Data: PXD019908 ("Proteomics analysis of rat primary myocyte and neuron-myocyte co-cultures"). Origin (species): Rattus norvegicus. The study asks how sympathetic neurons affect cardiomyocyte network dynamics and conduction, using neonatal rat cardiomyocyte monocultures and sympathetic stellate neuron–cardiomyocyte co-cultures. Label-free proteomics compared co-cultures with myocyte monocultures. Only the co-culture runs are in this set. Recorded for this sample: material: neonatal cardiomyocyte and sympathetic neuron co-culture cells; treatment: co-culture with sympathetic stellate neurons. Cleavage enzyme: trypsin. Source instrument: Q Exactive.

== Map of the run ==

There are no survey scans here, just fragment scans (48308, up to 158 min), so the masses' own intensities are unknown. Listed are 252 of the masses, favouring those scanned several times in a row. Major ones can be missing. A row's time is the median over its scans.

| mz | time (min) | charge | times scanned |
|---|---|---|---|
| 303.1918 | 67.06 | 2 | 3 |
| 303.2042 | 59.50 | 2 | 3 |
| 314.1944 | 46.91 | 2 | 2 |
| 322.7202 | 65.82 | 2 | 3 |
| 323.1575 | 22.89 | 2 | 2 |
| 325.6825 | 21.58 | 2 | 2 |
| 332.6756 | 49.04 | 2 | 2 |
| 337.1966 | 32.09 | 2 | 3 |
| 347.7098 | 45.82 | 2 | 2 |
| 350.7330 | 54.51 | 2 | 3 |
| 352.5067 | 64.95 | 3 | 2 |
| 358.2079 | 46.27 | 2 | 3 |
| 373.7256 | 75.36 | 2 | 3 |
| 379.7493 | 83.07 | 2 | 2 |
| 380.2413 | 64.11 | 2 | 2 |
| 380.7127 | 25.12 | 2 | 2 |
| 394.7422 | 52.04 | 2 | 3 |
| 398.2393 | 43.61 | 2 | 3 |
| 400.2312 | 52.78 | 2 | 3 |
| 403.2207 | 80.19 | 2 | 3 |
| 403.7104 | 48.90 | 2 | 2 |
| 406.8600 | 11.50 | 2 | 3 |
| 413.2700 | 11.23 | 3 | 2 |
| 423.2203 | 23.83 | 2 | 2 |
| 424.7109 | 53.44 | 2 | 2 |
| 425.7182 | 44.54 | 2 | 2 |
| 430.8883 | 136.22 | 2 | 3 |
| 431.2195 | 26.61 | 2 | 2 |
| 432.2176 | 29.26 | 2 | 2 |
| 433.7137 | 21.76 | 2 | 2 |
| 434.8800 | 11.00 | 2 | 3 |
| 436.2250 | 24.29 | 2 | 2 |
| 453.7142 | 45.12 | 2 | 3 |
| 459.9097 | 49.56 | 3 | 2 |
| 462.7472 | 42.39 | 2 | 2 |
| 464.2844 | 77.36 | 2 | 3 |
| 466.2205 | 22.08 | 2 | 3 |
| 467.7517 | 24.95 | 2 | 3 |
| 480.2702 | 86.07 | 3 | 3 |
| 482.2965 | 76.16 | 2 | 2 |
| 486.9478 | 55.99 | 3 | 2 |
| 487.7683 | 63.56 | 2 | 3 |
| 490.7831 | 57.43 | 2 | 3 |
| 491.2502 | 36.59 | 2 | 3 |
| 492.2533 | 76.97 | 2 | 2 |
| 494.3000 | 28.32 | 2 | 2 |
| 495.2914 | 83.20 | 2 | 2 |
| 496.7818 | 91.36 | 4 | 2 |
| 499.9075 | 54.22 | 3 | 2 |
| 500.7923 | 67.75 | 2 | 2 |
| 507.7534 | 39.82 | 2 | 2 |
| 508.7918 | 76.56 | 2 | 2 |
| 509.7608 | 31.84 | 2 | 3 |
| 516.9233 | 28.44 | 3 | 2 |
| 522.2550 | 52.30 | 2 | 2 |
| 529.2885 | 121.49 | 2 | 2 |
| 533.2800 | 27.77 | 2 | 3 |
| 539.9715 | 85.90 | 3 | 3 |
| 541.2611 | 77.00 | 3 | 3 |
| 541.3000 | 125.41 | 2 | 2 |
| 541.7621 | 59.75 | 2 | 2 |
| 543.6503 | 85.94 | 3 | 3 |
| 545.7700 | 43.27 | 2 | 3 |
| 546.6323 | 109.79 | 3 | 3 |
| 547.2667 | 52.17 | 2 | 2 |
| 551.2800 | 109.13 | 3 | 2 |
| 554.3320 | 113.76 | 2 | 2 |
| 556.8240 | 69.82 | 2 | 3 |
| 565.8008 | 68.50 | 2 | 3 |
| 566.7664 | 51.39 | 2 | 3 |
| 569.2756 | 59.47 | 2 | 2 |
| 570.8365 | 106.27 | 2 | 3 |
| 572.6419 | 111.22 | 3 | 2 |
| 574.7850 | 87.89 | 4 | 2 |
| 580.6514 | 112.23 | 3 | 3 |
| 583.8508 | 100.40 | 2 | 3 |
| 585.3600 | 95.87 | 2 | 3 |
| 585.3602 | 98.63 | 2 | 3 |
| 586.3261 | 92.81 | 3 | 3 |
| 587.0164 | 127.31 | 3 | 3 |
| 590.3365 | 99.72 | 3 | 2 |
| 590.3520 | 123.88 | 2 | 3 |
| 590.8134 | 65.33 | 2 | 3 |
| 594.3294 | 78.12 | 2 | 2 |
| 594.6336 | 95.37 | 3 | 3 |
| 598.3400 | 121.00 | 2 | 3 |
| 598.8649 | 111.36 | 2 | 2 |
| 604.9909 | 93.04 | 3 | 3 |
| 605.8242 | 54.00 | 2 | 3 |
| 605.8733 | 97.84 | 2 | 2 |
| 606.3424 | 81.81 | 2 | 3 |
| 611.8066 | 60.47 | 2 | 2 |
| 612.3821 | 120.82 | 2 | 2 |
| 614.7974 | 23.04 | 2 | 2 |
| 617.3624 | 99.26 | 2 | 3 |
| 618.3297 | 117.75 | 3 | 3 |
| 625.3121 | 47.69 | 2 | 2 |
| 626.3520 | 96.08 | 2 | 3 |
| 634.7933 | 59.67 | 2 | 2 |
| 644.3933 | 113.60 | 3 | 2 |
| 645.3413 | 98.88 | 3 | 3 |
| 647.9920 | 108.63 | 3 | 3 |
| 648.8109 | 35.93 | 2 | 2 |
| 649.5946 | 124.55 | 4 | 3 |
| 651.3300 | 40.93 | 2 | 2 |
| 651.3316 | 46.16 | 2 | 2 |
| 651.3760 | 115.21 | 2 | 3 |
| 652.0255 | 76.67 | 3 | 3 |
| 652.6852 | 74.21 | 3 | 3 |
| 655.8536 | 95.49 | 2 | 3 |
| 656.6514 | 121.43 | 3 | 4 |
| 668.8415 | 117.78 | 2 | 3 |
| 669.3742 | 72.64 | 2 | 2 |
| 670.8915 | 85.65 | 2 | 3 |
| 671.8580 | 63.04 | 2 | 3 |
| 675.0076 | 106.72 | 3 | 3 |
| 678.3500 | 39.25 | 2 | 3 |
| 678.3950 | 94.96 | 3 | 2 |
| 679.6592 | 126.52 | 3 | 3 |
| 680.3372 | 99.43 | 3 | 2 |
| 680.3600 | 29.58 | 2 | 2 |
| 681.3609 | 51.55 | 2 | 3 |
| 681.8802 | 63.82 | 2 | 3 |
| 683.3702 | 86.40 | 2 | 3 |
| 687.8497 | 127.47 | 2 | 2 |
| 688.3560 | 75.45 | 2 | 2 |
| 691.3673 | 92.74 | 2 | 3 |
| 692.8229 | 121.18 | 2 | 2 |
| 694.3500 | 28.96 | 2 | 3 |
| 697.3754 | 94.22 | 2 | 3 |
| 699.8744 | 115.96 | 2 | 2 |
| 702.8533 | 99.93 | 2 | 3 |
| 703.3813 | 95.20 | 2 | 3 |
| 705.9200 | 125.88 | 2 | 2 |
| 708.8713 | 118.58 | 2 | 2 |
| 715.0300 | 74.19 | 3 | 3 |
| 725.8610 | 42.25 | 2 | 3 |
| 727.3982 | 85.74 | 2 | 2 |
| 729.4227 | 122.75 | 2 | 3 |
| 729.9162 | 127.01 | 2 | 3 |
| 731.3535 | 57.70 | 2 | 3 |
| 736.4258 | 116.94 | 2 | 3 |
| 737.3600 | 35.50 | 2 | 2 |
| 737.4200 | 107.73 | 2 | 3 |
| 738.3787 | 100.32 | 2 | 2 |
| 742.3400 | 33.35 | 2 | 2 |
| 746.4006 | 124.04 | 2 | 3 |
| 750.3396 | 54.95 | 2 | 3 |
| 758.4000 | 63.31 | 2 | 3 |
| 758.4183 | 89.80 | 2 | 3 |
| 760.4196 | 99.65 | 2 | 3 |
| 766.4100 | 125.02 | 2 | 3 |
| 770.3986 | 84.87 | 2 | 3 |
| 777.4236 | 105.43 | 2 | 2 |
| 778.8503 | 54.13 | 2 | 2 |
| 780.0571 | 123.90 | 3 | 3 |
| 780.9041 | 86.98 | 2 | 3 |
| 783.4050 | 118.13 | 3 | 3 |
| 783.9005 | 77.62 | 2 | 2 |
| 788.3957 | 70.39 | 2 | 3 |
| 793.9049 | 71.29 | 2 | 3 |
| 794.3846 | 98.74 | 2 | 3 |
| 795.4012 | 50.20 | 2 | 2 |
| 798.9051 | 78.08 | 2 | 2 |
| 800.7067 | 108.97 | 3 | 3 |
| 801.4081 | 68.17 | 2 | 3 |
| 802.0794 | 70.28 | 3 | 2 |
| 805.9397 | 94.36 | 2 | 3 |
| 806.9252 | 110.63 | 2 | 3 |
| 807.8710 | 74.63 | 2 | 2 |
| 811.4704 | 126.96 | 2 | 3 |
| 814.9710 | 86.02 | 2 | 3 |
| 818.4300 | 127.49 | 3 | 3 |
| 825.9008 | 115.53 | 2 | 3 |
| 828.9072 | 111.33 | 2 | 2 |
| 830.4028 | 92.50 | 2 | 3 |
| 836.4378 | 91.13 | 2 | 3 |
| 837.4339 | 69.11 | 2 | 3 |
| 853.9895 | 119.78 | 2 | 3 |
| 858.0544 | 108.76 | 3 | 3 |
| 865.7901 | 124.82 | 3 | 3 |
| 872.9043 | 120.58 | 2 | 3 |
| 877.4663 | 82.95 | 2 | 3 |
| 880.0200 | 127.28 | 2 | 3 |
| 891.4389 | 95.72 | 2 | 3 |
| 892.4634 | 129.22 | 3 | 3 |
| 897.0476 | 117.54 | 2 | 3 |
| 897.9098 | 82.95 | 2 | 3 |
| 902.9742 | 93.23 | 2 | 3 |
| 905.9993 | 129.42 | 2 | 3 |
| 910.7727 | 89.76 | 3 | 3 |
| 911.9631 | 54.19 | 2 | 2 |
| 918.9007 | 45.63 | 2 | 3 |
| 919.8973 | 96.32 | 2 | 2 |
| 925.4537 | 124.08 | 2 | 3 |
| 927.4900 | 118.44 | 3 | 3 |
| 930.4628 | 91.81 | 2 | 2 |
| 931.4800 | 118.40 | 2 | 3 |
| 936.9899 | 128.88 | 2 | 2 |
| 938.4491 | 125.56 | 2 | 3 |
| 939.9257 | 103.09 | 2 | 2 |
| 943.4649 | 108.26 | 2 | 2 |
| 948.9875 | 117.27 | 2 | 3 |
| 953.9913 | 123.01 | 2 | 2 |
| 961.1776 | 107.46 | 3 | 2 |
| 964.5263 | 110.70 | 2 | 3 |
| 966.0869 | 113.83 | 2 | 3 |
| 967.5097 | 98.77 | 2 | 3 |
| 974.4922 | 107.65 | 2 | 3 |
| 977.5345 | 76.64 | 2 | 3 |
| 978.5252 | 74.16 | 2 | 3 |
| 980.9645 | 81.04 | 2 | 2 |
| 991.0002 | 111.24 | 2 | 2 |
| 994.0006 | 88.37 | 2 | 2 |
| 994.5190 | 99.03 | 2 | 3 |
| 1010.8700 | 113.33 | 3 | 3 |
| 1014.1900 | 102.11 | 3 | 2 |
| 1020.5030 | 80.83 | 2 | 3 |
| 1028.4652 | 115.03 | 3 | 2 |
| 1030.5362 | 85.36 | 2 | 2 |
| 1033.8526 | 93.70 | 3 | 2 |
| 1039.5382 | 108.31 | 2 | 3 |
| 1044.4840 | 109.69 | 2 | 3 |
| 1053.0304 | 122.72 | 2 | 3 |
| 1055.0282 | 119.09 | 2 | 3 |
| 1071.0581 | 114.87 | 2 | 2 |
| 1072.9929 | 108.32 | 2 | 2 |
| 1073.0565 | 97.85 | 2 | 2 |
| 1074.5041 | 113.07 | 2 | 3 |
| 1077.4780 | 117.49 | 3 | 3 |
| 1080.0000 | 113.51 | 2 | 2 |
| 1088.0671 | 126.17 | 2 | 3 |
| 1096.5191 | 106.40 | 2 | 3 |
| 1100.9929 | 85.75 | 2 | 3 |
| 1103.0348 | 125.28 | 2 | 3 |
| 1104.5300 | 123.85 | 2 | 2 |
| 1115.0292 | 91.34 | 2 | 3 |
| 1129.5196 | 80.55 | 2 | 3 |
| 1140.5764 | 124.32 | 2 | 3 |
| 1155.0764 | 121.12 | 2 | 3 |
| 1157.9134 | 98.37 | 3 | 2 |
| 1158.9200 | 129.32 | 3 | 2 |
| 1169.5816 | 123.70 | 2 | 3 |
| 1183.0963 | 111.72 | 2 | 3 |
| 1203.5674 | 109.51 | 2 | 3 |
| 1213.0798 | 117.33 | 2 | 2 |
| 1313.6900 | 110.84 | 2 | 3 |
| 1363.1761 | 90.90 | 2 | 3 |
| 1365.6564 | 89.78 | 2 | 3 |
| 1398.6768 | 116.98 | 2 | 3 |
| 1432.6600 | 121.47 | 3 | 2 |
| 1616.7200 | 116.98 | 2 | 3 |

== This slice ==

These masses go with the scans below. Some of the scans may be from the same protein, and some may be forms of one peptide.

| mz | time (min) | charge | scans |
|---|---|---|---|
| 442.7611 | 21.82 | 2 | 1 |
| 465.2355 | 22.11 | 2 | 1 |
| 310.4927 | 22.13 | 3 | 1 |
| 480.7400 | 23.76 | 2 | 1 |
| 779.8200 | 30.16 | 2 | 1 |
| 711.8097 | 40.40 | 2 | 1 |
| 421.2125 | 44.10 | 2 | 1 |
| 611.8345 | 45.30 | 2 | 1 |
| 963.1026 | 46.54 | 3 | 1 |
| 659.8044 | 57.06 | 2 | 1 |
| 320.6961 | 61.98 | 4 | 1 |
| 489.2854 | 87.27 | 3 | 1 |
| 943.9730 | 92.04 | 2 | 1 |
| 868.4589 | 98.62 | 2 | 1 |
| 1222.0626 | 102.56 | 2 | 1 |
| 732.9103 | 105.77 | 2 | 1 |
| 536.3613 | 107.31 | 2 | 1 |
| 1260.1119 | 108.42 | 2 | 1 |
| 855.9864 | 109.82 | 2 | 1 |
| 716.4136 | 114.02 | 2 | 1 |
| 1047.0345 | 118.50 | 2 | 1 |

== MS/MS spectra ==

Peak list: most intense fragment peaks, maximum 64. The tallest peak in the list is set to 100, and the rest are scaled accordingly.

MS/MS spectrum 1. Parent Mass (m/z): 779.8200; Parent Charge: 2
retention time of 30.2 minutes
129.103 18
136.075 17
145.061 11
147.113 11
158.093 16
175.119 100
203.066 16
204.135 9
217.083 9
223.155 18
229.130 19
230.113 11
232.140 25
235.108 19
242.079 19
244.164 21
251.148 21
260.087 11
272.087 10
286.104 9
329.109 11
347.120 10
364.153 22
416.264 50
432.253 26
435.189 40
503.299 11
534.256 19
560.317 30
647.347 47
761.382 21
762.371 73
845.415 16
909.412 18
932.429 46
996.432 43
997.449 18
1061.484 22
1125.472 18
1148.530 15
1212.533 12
Candidate peptides: unidentified

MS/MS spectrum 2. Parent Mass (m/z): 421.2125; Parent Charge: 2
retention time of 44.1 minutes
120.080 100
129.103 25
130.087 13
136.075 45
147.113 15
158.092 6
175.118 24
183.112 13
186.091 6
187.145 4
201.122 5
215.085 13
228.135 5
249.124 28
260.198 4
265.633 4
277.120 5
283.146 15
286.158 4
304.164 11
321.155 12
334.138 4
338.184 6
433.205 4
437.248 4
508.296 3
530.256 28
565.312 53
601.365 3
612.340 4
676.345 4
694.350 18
Candidate peptides:
1) FEGAVYR | 99%
Peak assignments:
y1 175.118
y2 338.184
y3 437.248
y4 508.296
y5 565.312
y6 694.350
b2 277.120
b3 334.138
y1-NH3 158.092
y2-NH3 321.155
y6-H2O 676.345
a2 249.124
GAV internal 228.135
imm. F 120.080
imm. Y 136.075

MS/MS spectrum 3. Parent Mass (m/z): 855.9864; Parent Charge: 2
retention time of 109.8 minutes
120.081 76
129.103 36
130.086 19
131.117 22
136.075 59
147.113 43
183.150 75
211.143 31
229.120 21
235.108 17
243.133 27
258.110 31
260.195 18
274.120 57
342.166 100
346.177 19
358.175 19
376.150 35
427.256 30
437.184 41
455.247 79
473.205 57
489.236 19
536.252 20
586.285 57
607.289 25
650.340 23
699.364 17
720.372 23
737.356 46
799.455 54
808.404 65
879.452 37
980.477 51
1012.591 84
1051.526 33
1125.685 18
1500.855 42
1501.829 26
Candidate peptides:
1) LPPYDIPGIASVVELK | 90%
Peak assignments:
y1 147.113
y2 260.195
y10 1012.591
y11 1125.685
y14 1500.855
y15++ 799.455
b2 211.143
b5 586.285
b6 699.364
y1-H2O 129.103
y1-NH3 130.086
a2 183.150
PPY internal 358.175
PYD internal 376.150
PPYD internal 473.205
PYDI internal 489.236
imm. Y 136.075

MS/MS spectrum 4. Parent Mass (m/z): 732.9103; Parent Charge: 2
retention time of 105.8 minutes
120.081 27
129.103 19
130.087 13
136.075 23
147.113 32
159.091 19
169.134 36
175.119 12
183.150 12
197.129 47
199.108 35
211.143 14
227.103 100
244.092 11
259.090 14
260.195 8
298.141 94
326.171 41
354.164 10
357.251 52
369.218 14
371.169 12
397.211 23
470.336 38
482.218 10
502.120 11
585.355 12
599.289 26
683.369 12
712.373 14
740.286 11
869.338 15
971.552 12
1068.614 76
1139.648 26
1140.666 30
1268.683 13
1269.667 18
Candidate peptides:
1) VPEAPSWLDLPIK | 99%
Peak assignments:
y1 147.113
y2 260.195
y3 357.251
y4 470.336
y5 585.355
y8 971.552
y9 1068.614
y10 1139.648
y11 1268.683
y12++ 683.369
b2 197.129
b3 326.171
b4 397.211
y1-H2O 129.103
y1-NH3 130.087
a2 169.134
LP-CO internal 183.150
PE-CO internal 199.108
LP internal 211.143
PE internal 227.103
PEA internal 298.141
PSWLDL internal 712.373
imm. W 159.091

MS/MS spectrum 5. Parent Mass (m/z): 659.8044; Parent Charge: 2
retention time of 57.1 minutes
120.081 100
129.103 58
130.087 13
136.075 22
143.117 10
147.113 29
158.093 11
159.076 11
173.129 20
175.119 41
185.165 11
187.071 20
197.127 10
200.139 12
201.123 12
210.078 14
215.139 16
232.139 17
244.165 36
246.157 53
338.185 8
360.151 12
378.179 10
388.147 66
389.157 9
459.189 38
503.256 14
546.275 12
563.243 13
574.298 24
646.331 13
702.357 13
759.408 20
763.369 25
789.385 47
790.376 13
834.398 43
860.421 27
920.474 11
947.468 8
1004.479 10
Candidate peptides:
1) (pyro)-QEFAASQAAADAR | 99%
Peak assignments:
y1 175.119
y2 246.157
y5 503.256
y6 574.298
y7 702.357
y8 789.385
y9 860.421
b3 388.147
b4 459.189
y1-NH3 158.093
a3 360.151
AS internal 159.076
AD internal 187.071
imm. F 120.081

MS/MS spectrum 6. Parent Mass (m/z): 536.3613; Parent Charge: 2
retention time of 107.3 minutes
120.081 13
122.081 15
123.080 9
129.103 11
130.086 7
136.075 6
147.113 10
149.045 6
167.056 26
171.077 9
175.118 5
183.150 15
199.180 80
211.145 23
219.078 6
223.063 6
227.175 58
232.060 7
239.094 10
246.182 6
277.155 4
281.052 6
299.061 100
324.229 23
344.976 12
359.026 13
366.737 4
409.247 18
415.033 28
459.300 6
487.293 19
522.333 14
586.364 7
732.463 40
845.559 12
Candidate peptides:
1) LIIPIIYVK | 99%
Peak assignments:
y1 147.113
y2 246.182
y3 409.247
y4 522.333
y6 732.463
y6++ 366.737
y7 845.559
b2 227.175
y1-H2O 129.103
y1-NH3 130.086
a2 199.180
IP-CO internal 183.150
IP internal 211.145
IY internal 277.155
IIP internal 324.229
PIIY internal 487.293
PIIYV internal 586.364
imm. Y 136.075

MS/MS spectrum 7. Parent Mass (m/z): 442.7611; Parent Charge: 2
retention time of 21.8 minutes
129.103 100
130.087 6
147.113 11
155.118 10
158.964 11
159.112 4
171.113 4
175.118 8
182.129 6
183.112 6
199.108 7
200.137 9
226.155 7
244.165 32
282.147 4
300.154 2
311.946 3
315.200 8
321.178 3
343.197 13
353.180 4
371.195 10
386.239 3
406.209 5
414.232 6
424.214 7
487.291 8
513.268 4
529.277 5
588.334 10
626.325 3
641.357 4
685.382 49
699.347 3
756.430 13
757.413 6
Candidate peptides:
1) KAPTTAAPK | 99%
Peak assignments:
y1 147.113
y2 244.165
y3 315.200
y4 386.239
y5 487.291
y6 588.334
y7 685.382
y7++ 343.197
y8 756.430
b2 200.137
b7 641.357
y1-H2O 129.103
y1-NH3 130.087
y2-H2O 226.155
b2-H2O 182.129
b2-NH3 183.112
PT-CO internal 171.113
PT internal 199.108
PTT internal 300.154

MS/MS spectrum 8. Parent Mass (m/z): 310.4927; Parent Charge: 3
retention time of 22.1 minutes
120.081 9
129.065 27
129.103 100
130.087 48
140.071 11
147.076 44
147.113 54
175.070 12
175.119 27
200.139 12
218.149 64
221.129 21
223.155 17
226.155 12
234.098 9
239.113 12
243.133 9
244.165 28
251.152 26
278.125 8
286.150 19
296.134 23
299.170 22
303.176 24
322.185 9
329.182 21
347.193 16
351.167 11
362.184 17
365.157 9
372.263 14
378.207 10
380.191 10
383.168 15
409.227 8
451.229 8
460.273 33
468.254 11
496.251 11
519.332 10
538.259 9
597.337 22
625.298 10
Candidate peptides:
1) SSGTHLEAK | 99%
Peak assignments:
y1 147.113
y2 218.149
y3 347.193
y4 460.273
y5 597.337
y5++ 299.170
y7++ 378.207
b2 175.070
y1-H2O 129.103
y1-NH3 130.087
y2-H2O 200.139
y3-H2O 329.182
a2 147.076
GTH-H2O internal 278.125
GTH internal 296.134
HLE-H2O internal 362.184
HLE internal 380.191
SGTH internal 383.168
HLEA internal 451.229

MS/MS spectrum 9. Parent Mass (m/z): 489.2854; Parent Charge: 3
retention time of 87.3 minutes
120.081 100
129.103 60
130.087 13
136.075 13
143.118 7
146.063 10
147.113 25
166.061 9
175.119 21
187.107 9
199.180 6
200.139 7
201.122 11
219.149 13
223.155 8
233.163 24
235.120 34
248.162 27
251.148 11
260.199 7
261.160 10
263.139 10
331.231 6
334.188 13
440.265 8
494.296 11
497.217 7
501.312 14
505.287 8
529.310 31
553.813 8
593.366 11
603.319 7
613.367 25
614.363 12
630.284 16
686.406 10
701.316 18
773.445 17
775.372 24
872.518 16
Candidate peptides:
1) IFVPHVSPLLDTK | 99%
Peak assignments:
y1 147.113
y2 248.162
y6 686.406
y7 773.445
y8 872.518
y9++ 505.287
y10++ 553.813
b2 261.160
y1-H2O 129.103
y1-NH3 130.087
a2 233.163
VPH internal 334.188
imm. F 120.081

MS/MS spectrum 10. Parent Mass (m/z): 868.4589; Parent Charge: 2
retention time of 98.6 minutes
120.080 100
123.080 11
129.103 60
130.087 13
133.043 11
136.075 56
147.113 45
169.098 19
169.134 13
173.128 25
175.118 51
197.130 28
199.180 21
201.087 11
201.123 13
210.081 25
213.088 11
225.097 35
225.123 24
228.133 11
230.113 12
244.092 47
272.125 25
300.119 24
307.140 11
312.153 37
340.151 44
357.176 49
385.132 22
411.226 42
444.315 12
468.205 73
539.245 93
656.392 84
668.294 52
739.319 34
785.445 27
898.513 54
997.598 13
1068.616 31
Candidate peptides:
1) (pyro)-QLDQAEAVLEPDVVVK | 99%
Peak assignments:
y1 147.113
y4 444.315
y6 656.392
y7 785.445
y8 898.513
y9 997.598
y10 1068.616
b2 225.123
b3 340.151
b4 468.205
b5 539.245
b6 668.294
b7 739.319
y1-H2O 129.103
y1-NH3 130.087
a2 197.130
a3 312.153
AE internal 201.087
PD internal 213.088
DQ internal 244.092
AEA internal 272.125
LDQ internal 357.176

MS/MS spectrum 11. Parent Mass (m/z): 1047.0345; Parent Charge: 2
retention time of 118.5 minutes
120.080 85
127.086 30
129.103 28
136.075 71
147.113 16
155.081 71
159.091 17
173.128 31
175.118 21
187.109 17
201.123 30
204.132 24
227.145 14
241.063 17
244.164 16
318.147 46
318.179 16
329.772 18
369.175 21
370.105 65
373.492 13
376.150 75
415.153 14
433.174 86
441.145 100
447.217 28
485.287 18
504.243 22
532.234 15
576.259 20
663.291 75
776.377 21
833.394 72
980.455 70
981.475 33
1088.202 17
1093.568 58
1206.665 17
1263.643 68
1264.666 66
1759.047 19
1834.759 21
Candidate peptides:
1) GPYDVANLGLLFGLSENEGK | 99%
Peak assignments:
y1 147.113
y2 204.132
y4 447.217
y5 576.259
y6 663.291
y7 776.377
y8 833.394
y9 980.455
y10 1093.568
y12 1263.643
b2 155.081
b3 318.147
b4 433.174
b5 532.234
y1-H2O 129.103
y2-NH3 187.109
b4-H2O 415.153
a2 127.086
a5 504.243
LS-CO internal 173.128
LS internal 201.123
LFG internal 318.179
PYD internal 376.150
imm. F 120.080
imm. Y 136.075

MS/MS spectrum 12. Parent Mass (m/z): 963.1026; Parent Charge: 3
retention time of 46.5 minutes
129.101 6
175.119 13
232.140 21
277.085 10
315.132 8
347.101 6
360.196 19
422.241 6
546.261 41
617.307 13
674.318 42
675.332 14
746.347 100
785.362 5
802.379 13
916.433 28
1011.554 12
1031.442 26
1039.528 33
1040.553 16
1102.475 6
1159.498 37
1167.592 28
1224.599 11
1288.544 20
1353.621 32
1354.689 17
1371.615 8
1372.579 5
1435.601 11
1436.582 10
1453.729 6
Candidate peptides:
1) RPQYSNPPVQGEVM(ox)EGADNQGAGEQGR | 99%
Peak assignments:
y1 175.119
y2 232.140
y3 360.196
y5 546.261
y6 617.307
y7 674.318
y8 802.379
y9 916.433
y10 1031.442
y11 1102.475
y12 1159.498
y13 1288.544
y14 1435.601
b6 746.347
b9 1039.528
b10 1167.592
b11 1224.599
y8-NH3 785.362
M(ox)E internal 277.085
PPVQ internal 422.241

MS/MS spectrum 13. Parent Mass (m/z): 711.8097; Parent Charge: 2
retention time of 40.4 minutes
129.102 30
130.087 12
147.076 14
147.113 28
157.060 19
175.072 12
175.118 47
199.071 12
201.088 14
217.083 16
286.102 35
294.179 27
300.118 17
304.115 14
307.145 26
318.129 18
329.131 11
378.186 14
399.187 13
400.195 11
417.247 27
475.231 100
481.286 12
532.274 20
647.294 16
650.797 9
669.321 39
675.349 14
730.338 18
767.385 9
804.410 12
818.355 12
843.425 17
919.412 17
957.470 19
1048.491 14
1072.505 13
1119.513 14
Candidate peptides:
1) SSEAEDESLPAC(cam)K | 90%
Peak assignments:
y1 147.113
y2 307.145
y3 378.186
y4 475.231
y6 675.349
y8 919.412
y10 1119.513
b2 175.072
b3 304.115
y1-H2O 129.102
y1-NH3 130.087
b2-H2O 157.060
b3-H2O 286.102
a2 147.076
SE-H2O internal 199.071
EA internal 201.088
SE internal 217.083
PAC(cam) internal 329.131

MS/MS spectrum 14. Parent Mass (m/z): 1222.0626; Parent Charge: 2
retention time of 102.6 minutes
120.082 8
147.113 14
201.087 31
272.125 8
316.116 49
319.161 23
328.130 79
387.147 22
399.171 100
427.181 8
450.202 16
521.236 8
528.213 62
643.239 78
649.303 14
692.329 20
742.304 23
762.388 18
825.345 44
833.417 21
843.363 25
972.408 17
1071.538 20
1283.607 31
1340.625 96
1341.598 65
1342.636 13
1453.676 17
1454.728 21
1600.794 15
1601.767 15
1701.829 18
Candidate peptides:
1) C(pyrocam)LAAEDVTFIGPDTHAIQAMGDK | 70%
Peak assignments:
y1 147.113
y3 319.161
y4 450.202
y5 521.236
y6 649.303
y7 762.388
y8 833.417
y10 1071.538
y12 1283.607
y13 1340.625
y15 1600.794
y16 1701.829
b3 328.130
b4 399.171
b5 528.213
b6 643.239
b7 742.304
b8 843.363
b8-H2O 825.345
b9-H2O 972.408
AE internal 201.087
AAE internal 272.125
AED internal 316.116
imm. F 120.082

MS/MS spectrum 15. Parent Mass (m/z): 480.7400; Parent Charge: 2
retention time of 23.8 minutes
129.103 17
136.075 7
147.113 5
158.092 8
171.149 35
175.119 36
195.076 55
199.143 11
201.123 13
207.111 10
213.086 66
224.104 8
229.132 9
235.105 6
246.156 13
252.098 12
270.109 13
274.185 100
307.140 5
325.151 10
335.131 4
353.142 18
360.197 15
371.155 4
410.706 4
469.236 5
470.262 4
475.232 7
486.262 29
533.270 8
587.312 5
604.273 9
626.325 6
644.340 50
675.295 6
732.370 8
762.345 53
Candidate peptides:
1) VVSAEDGQR | 99%
Peak assignments:
y1 175.119
y3 360.197
y4 475.232
y5 604.273
y6 675.295
y7 762.345
b2 199.143
b5 486.262
y1-NH3 158.092
a2 171.149

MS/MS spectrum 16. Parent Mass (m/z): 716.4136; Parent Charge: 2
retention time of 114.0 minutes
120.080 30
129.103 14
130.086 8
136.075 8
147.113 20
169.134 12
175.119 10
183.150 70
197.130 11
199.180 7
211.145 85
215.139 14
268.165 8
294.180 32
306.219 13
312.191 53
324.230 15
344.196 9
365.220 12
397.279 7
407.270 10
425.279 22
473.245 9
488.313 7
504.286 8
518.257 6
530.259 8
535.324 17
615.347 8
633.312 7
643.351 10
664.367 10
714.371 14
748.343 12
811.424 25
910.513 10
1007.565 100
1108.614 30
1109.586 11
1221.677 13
Candidate peptides:
1) LPLTPVFEGLAFK | 99%
Peak assignments:
y1 147.113
y2 294.180
y3 365.220
y5 535.324
y6 664.367
y7 811.424
y8 910.513
y9 1007.565
y9++ 504.286
y10 1108.614
y11 1221.677
b2 211.145
b3 324.230
b4 425.279
y1-H2O 129.103
y1-NH3 130.086
b3-H2O 306.219
b4-H2O 407.270
a2 183.150
PV-CO internal 169.134
PV internal 197.130
LT internal 215.139
PLT internal 312.191
PVF internal 344.196
PVFE internal 473.245
PVFEGL internal 643.351
imm. F 120.080

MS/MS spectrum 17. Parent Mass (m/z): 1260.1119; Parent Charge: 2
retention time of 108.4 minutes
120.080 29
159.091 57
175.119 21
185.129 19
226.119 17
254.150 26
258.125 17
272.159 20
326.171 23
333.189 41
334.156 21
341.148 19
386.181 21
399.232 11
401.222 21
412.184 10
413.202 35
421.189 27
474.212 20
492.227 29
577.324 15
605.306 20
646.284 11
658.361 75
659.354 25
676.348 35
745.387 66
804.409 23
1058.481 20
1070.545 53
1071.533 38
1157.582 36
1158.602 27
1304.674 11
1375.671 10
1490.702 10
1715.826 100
Candidate peptides:
1) LASFWAQPQDAFSPEVSPEVWK | 99%
Peak assignments:
y2 333.189
y5 658.361
y6 745.387
y9 1070.545
y10 1157.582
y11 1304.674
y12 1375.671
y13 1490.702
y15 1715.826
b2 185.129
b3 272.159
b5 605.306
b6 676.348
b7 804.409
b3-H2O 254.150
b4-H2O 401.222
QP internal 226.119
WA internal 258.125
PEV internal 326.171
FW internal 334.156
PQD internal 341.148
WAQ internal 386.181
PQDA internal 412.184
SPEV internal 413.202
SFW internal 421.189
ASFW internal 492.227
PQDAFS internal 646.284
imm. F 120.080
imm. W 159.091

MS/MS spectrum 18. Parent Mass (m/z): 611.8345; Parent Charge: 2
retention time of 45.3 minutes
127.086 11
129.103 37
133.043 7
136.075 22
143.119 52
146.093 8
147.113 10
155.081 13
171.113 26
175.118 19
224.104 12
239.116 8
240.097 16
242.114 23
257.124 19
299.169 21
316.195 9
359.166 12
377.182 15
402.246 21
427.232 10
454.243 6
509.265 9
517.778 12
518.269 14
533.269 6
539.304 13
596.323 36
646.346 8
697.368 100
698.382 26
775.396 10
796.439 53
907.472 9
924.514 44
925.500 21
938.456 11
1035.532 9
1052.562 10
Candidate peptides:
1) GLQQVTGHGGLR | 99%
Peak assignments:
y1 175.118
y4 402.246
y5 539.304
y6 596.323
y7 697.368
y8 796.439
y9 924.514
y10 1052.562
b2 171.113
b3 299.169
b4 427.232
y9-NH3 907.472
y9-NH3++ 454.243
y10-NH3 1035.532
y10-H2O++ 517.778
y10-NH3++ 518.269
b5-NH3 509.265
a2 143.119
QQ internal 257.124

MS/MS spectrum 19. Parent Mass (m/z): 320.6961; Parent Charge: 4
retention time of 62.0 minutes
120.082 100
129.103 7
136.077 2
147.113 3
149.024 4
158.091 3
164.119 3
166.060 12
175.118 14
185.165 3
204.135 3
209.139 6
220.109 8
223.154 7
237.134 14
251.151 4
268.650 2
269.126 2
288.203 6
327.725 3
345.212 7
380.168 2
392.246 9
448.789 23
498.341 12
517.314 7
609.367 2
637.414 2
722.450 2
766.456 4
Candidate peptides:
1) FVHIERPILR | 99%
Peak assignments:
y1 175.118
y2 288.203
y4 498.341
y5++ 327.725
y6++ 392.246
y7++ 448.789
y8++ 517.314
y8+++ 345.212
y1-NH3 158.091
y5-NH3 637.414
y6-NH3 766.456
VH-CO internal 209.139
HI-CO internal 223.154
VH internal 237.134
HI internal 251.151
imm. F 120.082

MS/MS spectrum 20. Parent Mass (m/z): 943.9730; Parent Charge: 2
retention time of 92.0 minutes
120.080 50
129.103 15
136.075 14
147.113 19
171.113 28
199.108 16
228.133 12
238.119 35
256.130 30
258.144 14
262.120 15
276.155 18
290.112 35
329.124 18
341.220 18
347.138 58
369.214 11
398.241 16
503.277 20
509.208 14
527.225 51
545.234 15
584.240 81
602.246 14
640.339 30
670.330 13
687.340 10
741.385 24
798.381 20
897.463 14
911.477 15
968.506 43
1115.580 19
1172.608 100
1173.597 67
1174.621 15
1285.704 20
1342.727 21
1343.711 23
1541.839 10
Candidate peptides:
1) (fo)-NFGPTGIGFGGLTHQVEK | 90%
Peak assignments:
y1 147.113
y2 276.155
y4 503.277
y5 640.339
y6 741.385
y8 911.477
y9 968.506
y10 1115.580
y11 1172.608
y12 1285.704
y13 1342.727
b2 290.112
b3 347.138
b5 545.234
b6 602.246
y1-H2O 129.103
y2-H2O 258.144
b3-H2O 329.124
b5-H2O 527.225
b6-H2O 584.240
a2 262.120
GI internal 171.113
PT internal 199.108
QV internal 228.133
GPT-H2O internal 238.119
GPT internal 256.130
PTGI internal 369.214
imm. F 120.080

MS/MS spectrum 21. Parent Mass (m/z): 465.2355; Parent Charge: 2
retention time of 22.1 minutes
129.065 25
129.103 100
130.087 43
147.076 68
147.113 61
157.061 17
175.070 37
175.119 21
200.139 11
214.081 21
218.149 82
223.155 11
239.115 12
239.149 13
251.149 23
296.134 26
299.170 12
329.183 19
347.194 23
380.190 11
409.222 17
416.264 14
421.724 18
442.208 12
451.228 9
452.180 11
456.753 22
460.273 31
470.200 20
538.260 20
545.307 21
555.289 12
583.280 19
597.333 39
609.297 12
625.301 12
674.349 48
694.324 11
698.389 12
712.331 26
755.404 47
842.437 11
The same neutral mass as scan 8, at another charge and at about the same time. Recurring here: scan 8's b2, y1, y2, y3, y4, y5 and y5++.
Candidate peptides:
1) SSGTHLEAK | 99%
Peak assignments:
y1 147.113
y2 218.149
y3 347.194
y4 460.273
y5 597.333
y5++ 299.170
y6 698.389
y7 755.404
y8 842.437
y8++ 421.724
b2 175.070
b5 470.200
b6 583.280
b7 712.331
y1-H2O 129.103
y1-NH3 130.087
y2-H2O 200.139
y3-H2O 329.183
b2-H2O 157.061
b3-H2O 214.081
b7-H2O 694.324
a2 147.076
a6 555.289
HL-CO internal 223.155
TH internal 239.115
HL internal 251.149
GTH internal 296.134
HLE internal 380.190
GTHL internal 409.222
HLEA internal 451.228

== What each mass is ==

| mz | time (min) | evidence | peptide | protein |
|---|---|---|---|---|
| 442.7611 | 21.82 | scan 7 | KAPTTAAPK | Naca |
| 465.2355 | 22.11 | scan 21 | SSGTHLEAK | Tmem109 |
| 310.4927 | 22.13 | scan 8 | SSGTHLEAK | Tmem109 |
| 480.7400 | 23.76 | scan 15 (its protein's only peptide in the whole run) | VVSAEDGQR | Rab3d (rests on one peptide) |
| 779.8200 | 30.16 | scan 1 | unknown | - |
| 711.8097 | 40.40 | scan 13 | SSEAEDESLPAC(cam)K | Rpp30 |
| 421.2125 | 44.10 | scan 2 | FEGAVYR | Gart |
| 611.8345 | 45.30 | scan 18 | GLQQVTGHGGLR | Ndufa12 |
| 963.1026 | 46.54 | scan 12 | RPQYSNPPVQGEVM(ox)EGADNQGAGEQGR | Ybx1 |
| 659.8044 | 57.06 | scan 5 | (pyro)-QEFAASQAAADAR | Magmas-ps1 |
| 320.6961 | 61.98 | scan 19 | FVHIERPILR | Dnpep |
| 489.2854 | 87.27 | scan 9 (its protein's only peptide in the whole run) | IFVPHVSPLLDTK | Scrn3 (rests on one peptide) |
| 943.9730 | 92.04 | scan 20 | (fo)-NFGPTGIGFGGLTHQVEK | Csrp3 |
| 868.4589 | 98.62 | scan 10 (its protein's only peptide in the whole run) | (pyro)-QLDQAEAVLEPDVVVK | Selenos (rests on one peptide) |
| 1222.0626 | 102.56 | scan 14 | C(pyrocam)LAAEDVTFIGPDTHAIQAMGDK (uncertain) | Pcca, if the peptide is right |
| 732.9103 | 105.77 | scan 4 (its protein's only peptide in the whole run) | VPEAPSWLDLPIK | Cd1d (rests on one peptide) |
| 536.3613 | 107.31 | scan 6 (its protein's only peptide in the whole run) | LIIPIIYVK | Gsk3a (rests on one peptide) |
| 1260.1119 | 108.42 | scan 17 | LASFWAQPQDAFSPEVSPEVWK | Agk |
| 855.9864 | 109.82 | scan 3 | LPPYDIPGIASVVELK | Nup160 |
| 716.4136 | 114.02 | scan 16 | LPLTPVFEGLAFK | Nup160 |
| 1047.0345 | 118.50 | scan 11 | GPYDVANLGLLFGLSENEGK | Rpp30 |

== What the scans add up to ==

- Scans 3 and 16: 2 peptides of Nucleoporin 160 (Nup160, D3ZBL6). These scans cover residues 209-224 and 1207-1219 of its 1406 residues.
- Scans 11 and 13: 2 peptides of Ribonuclease P/MRP subunit p30 (Rpp30, A0A8I6AG83). These scans cover residues 234-253 and 285-297 of its 303 residues.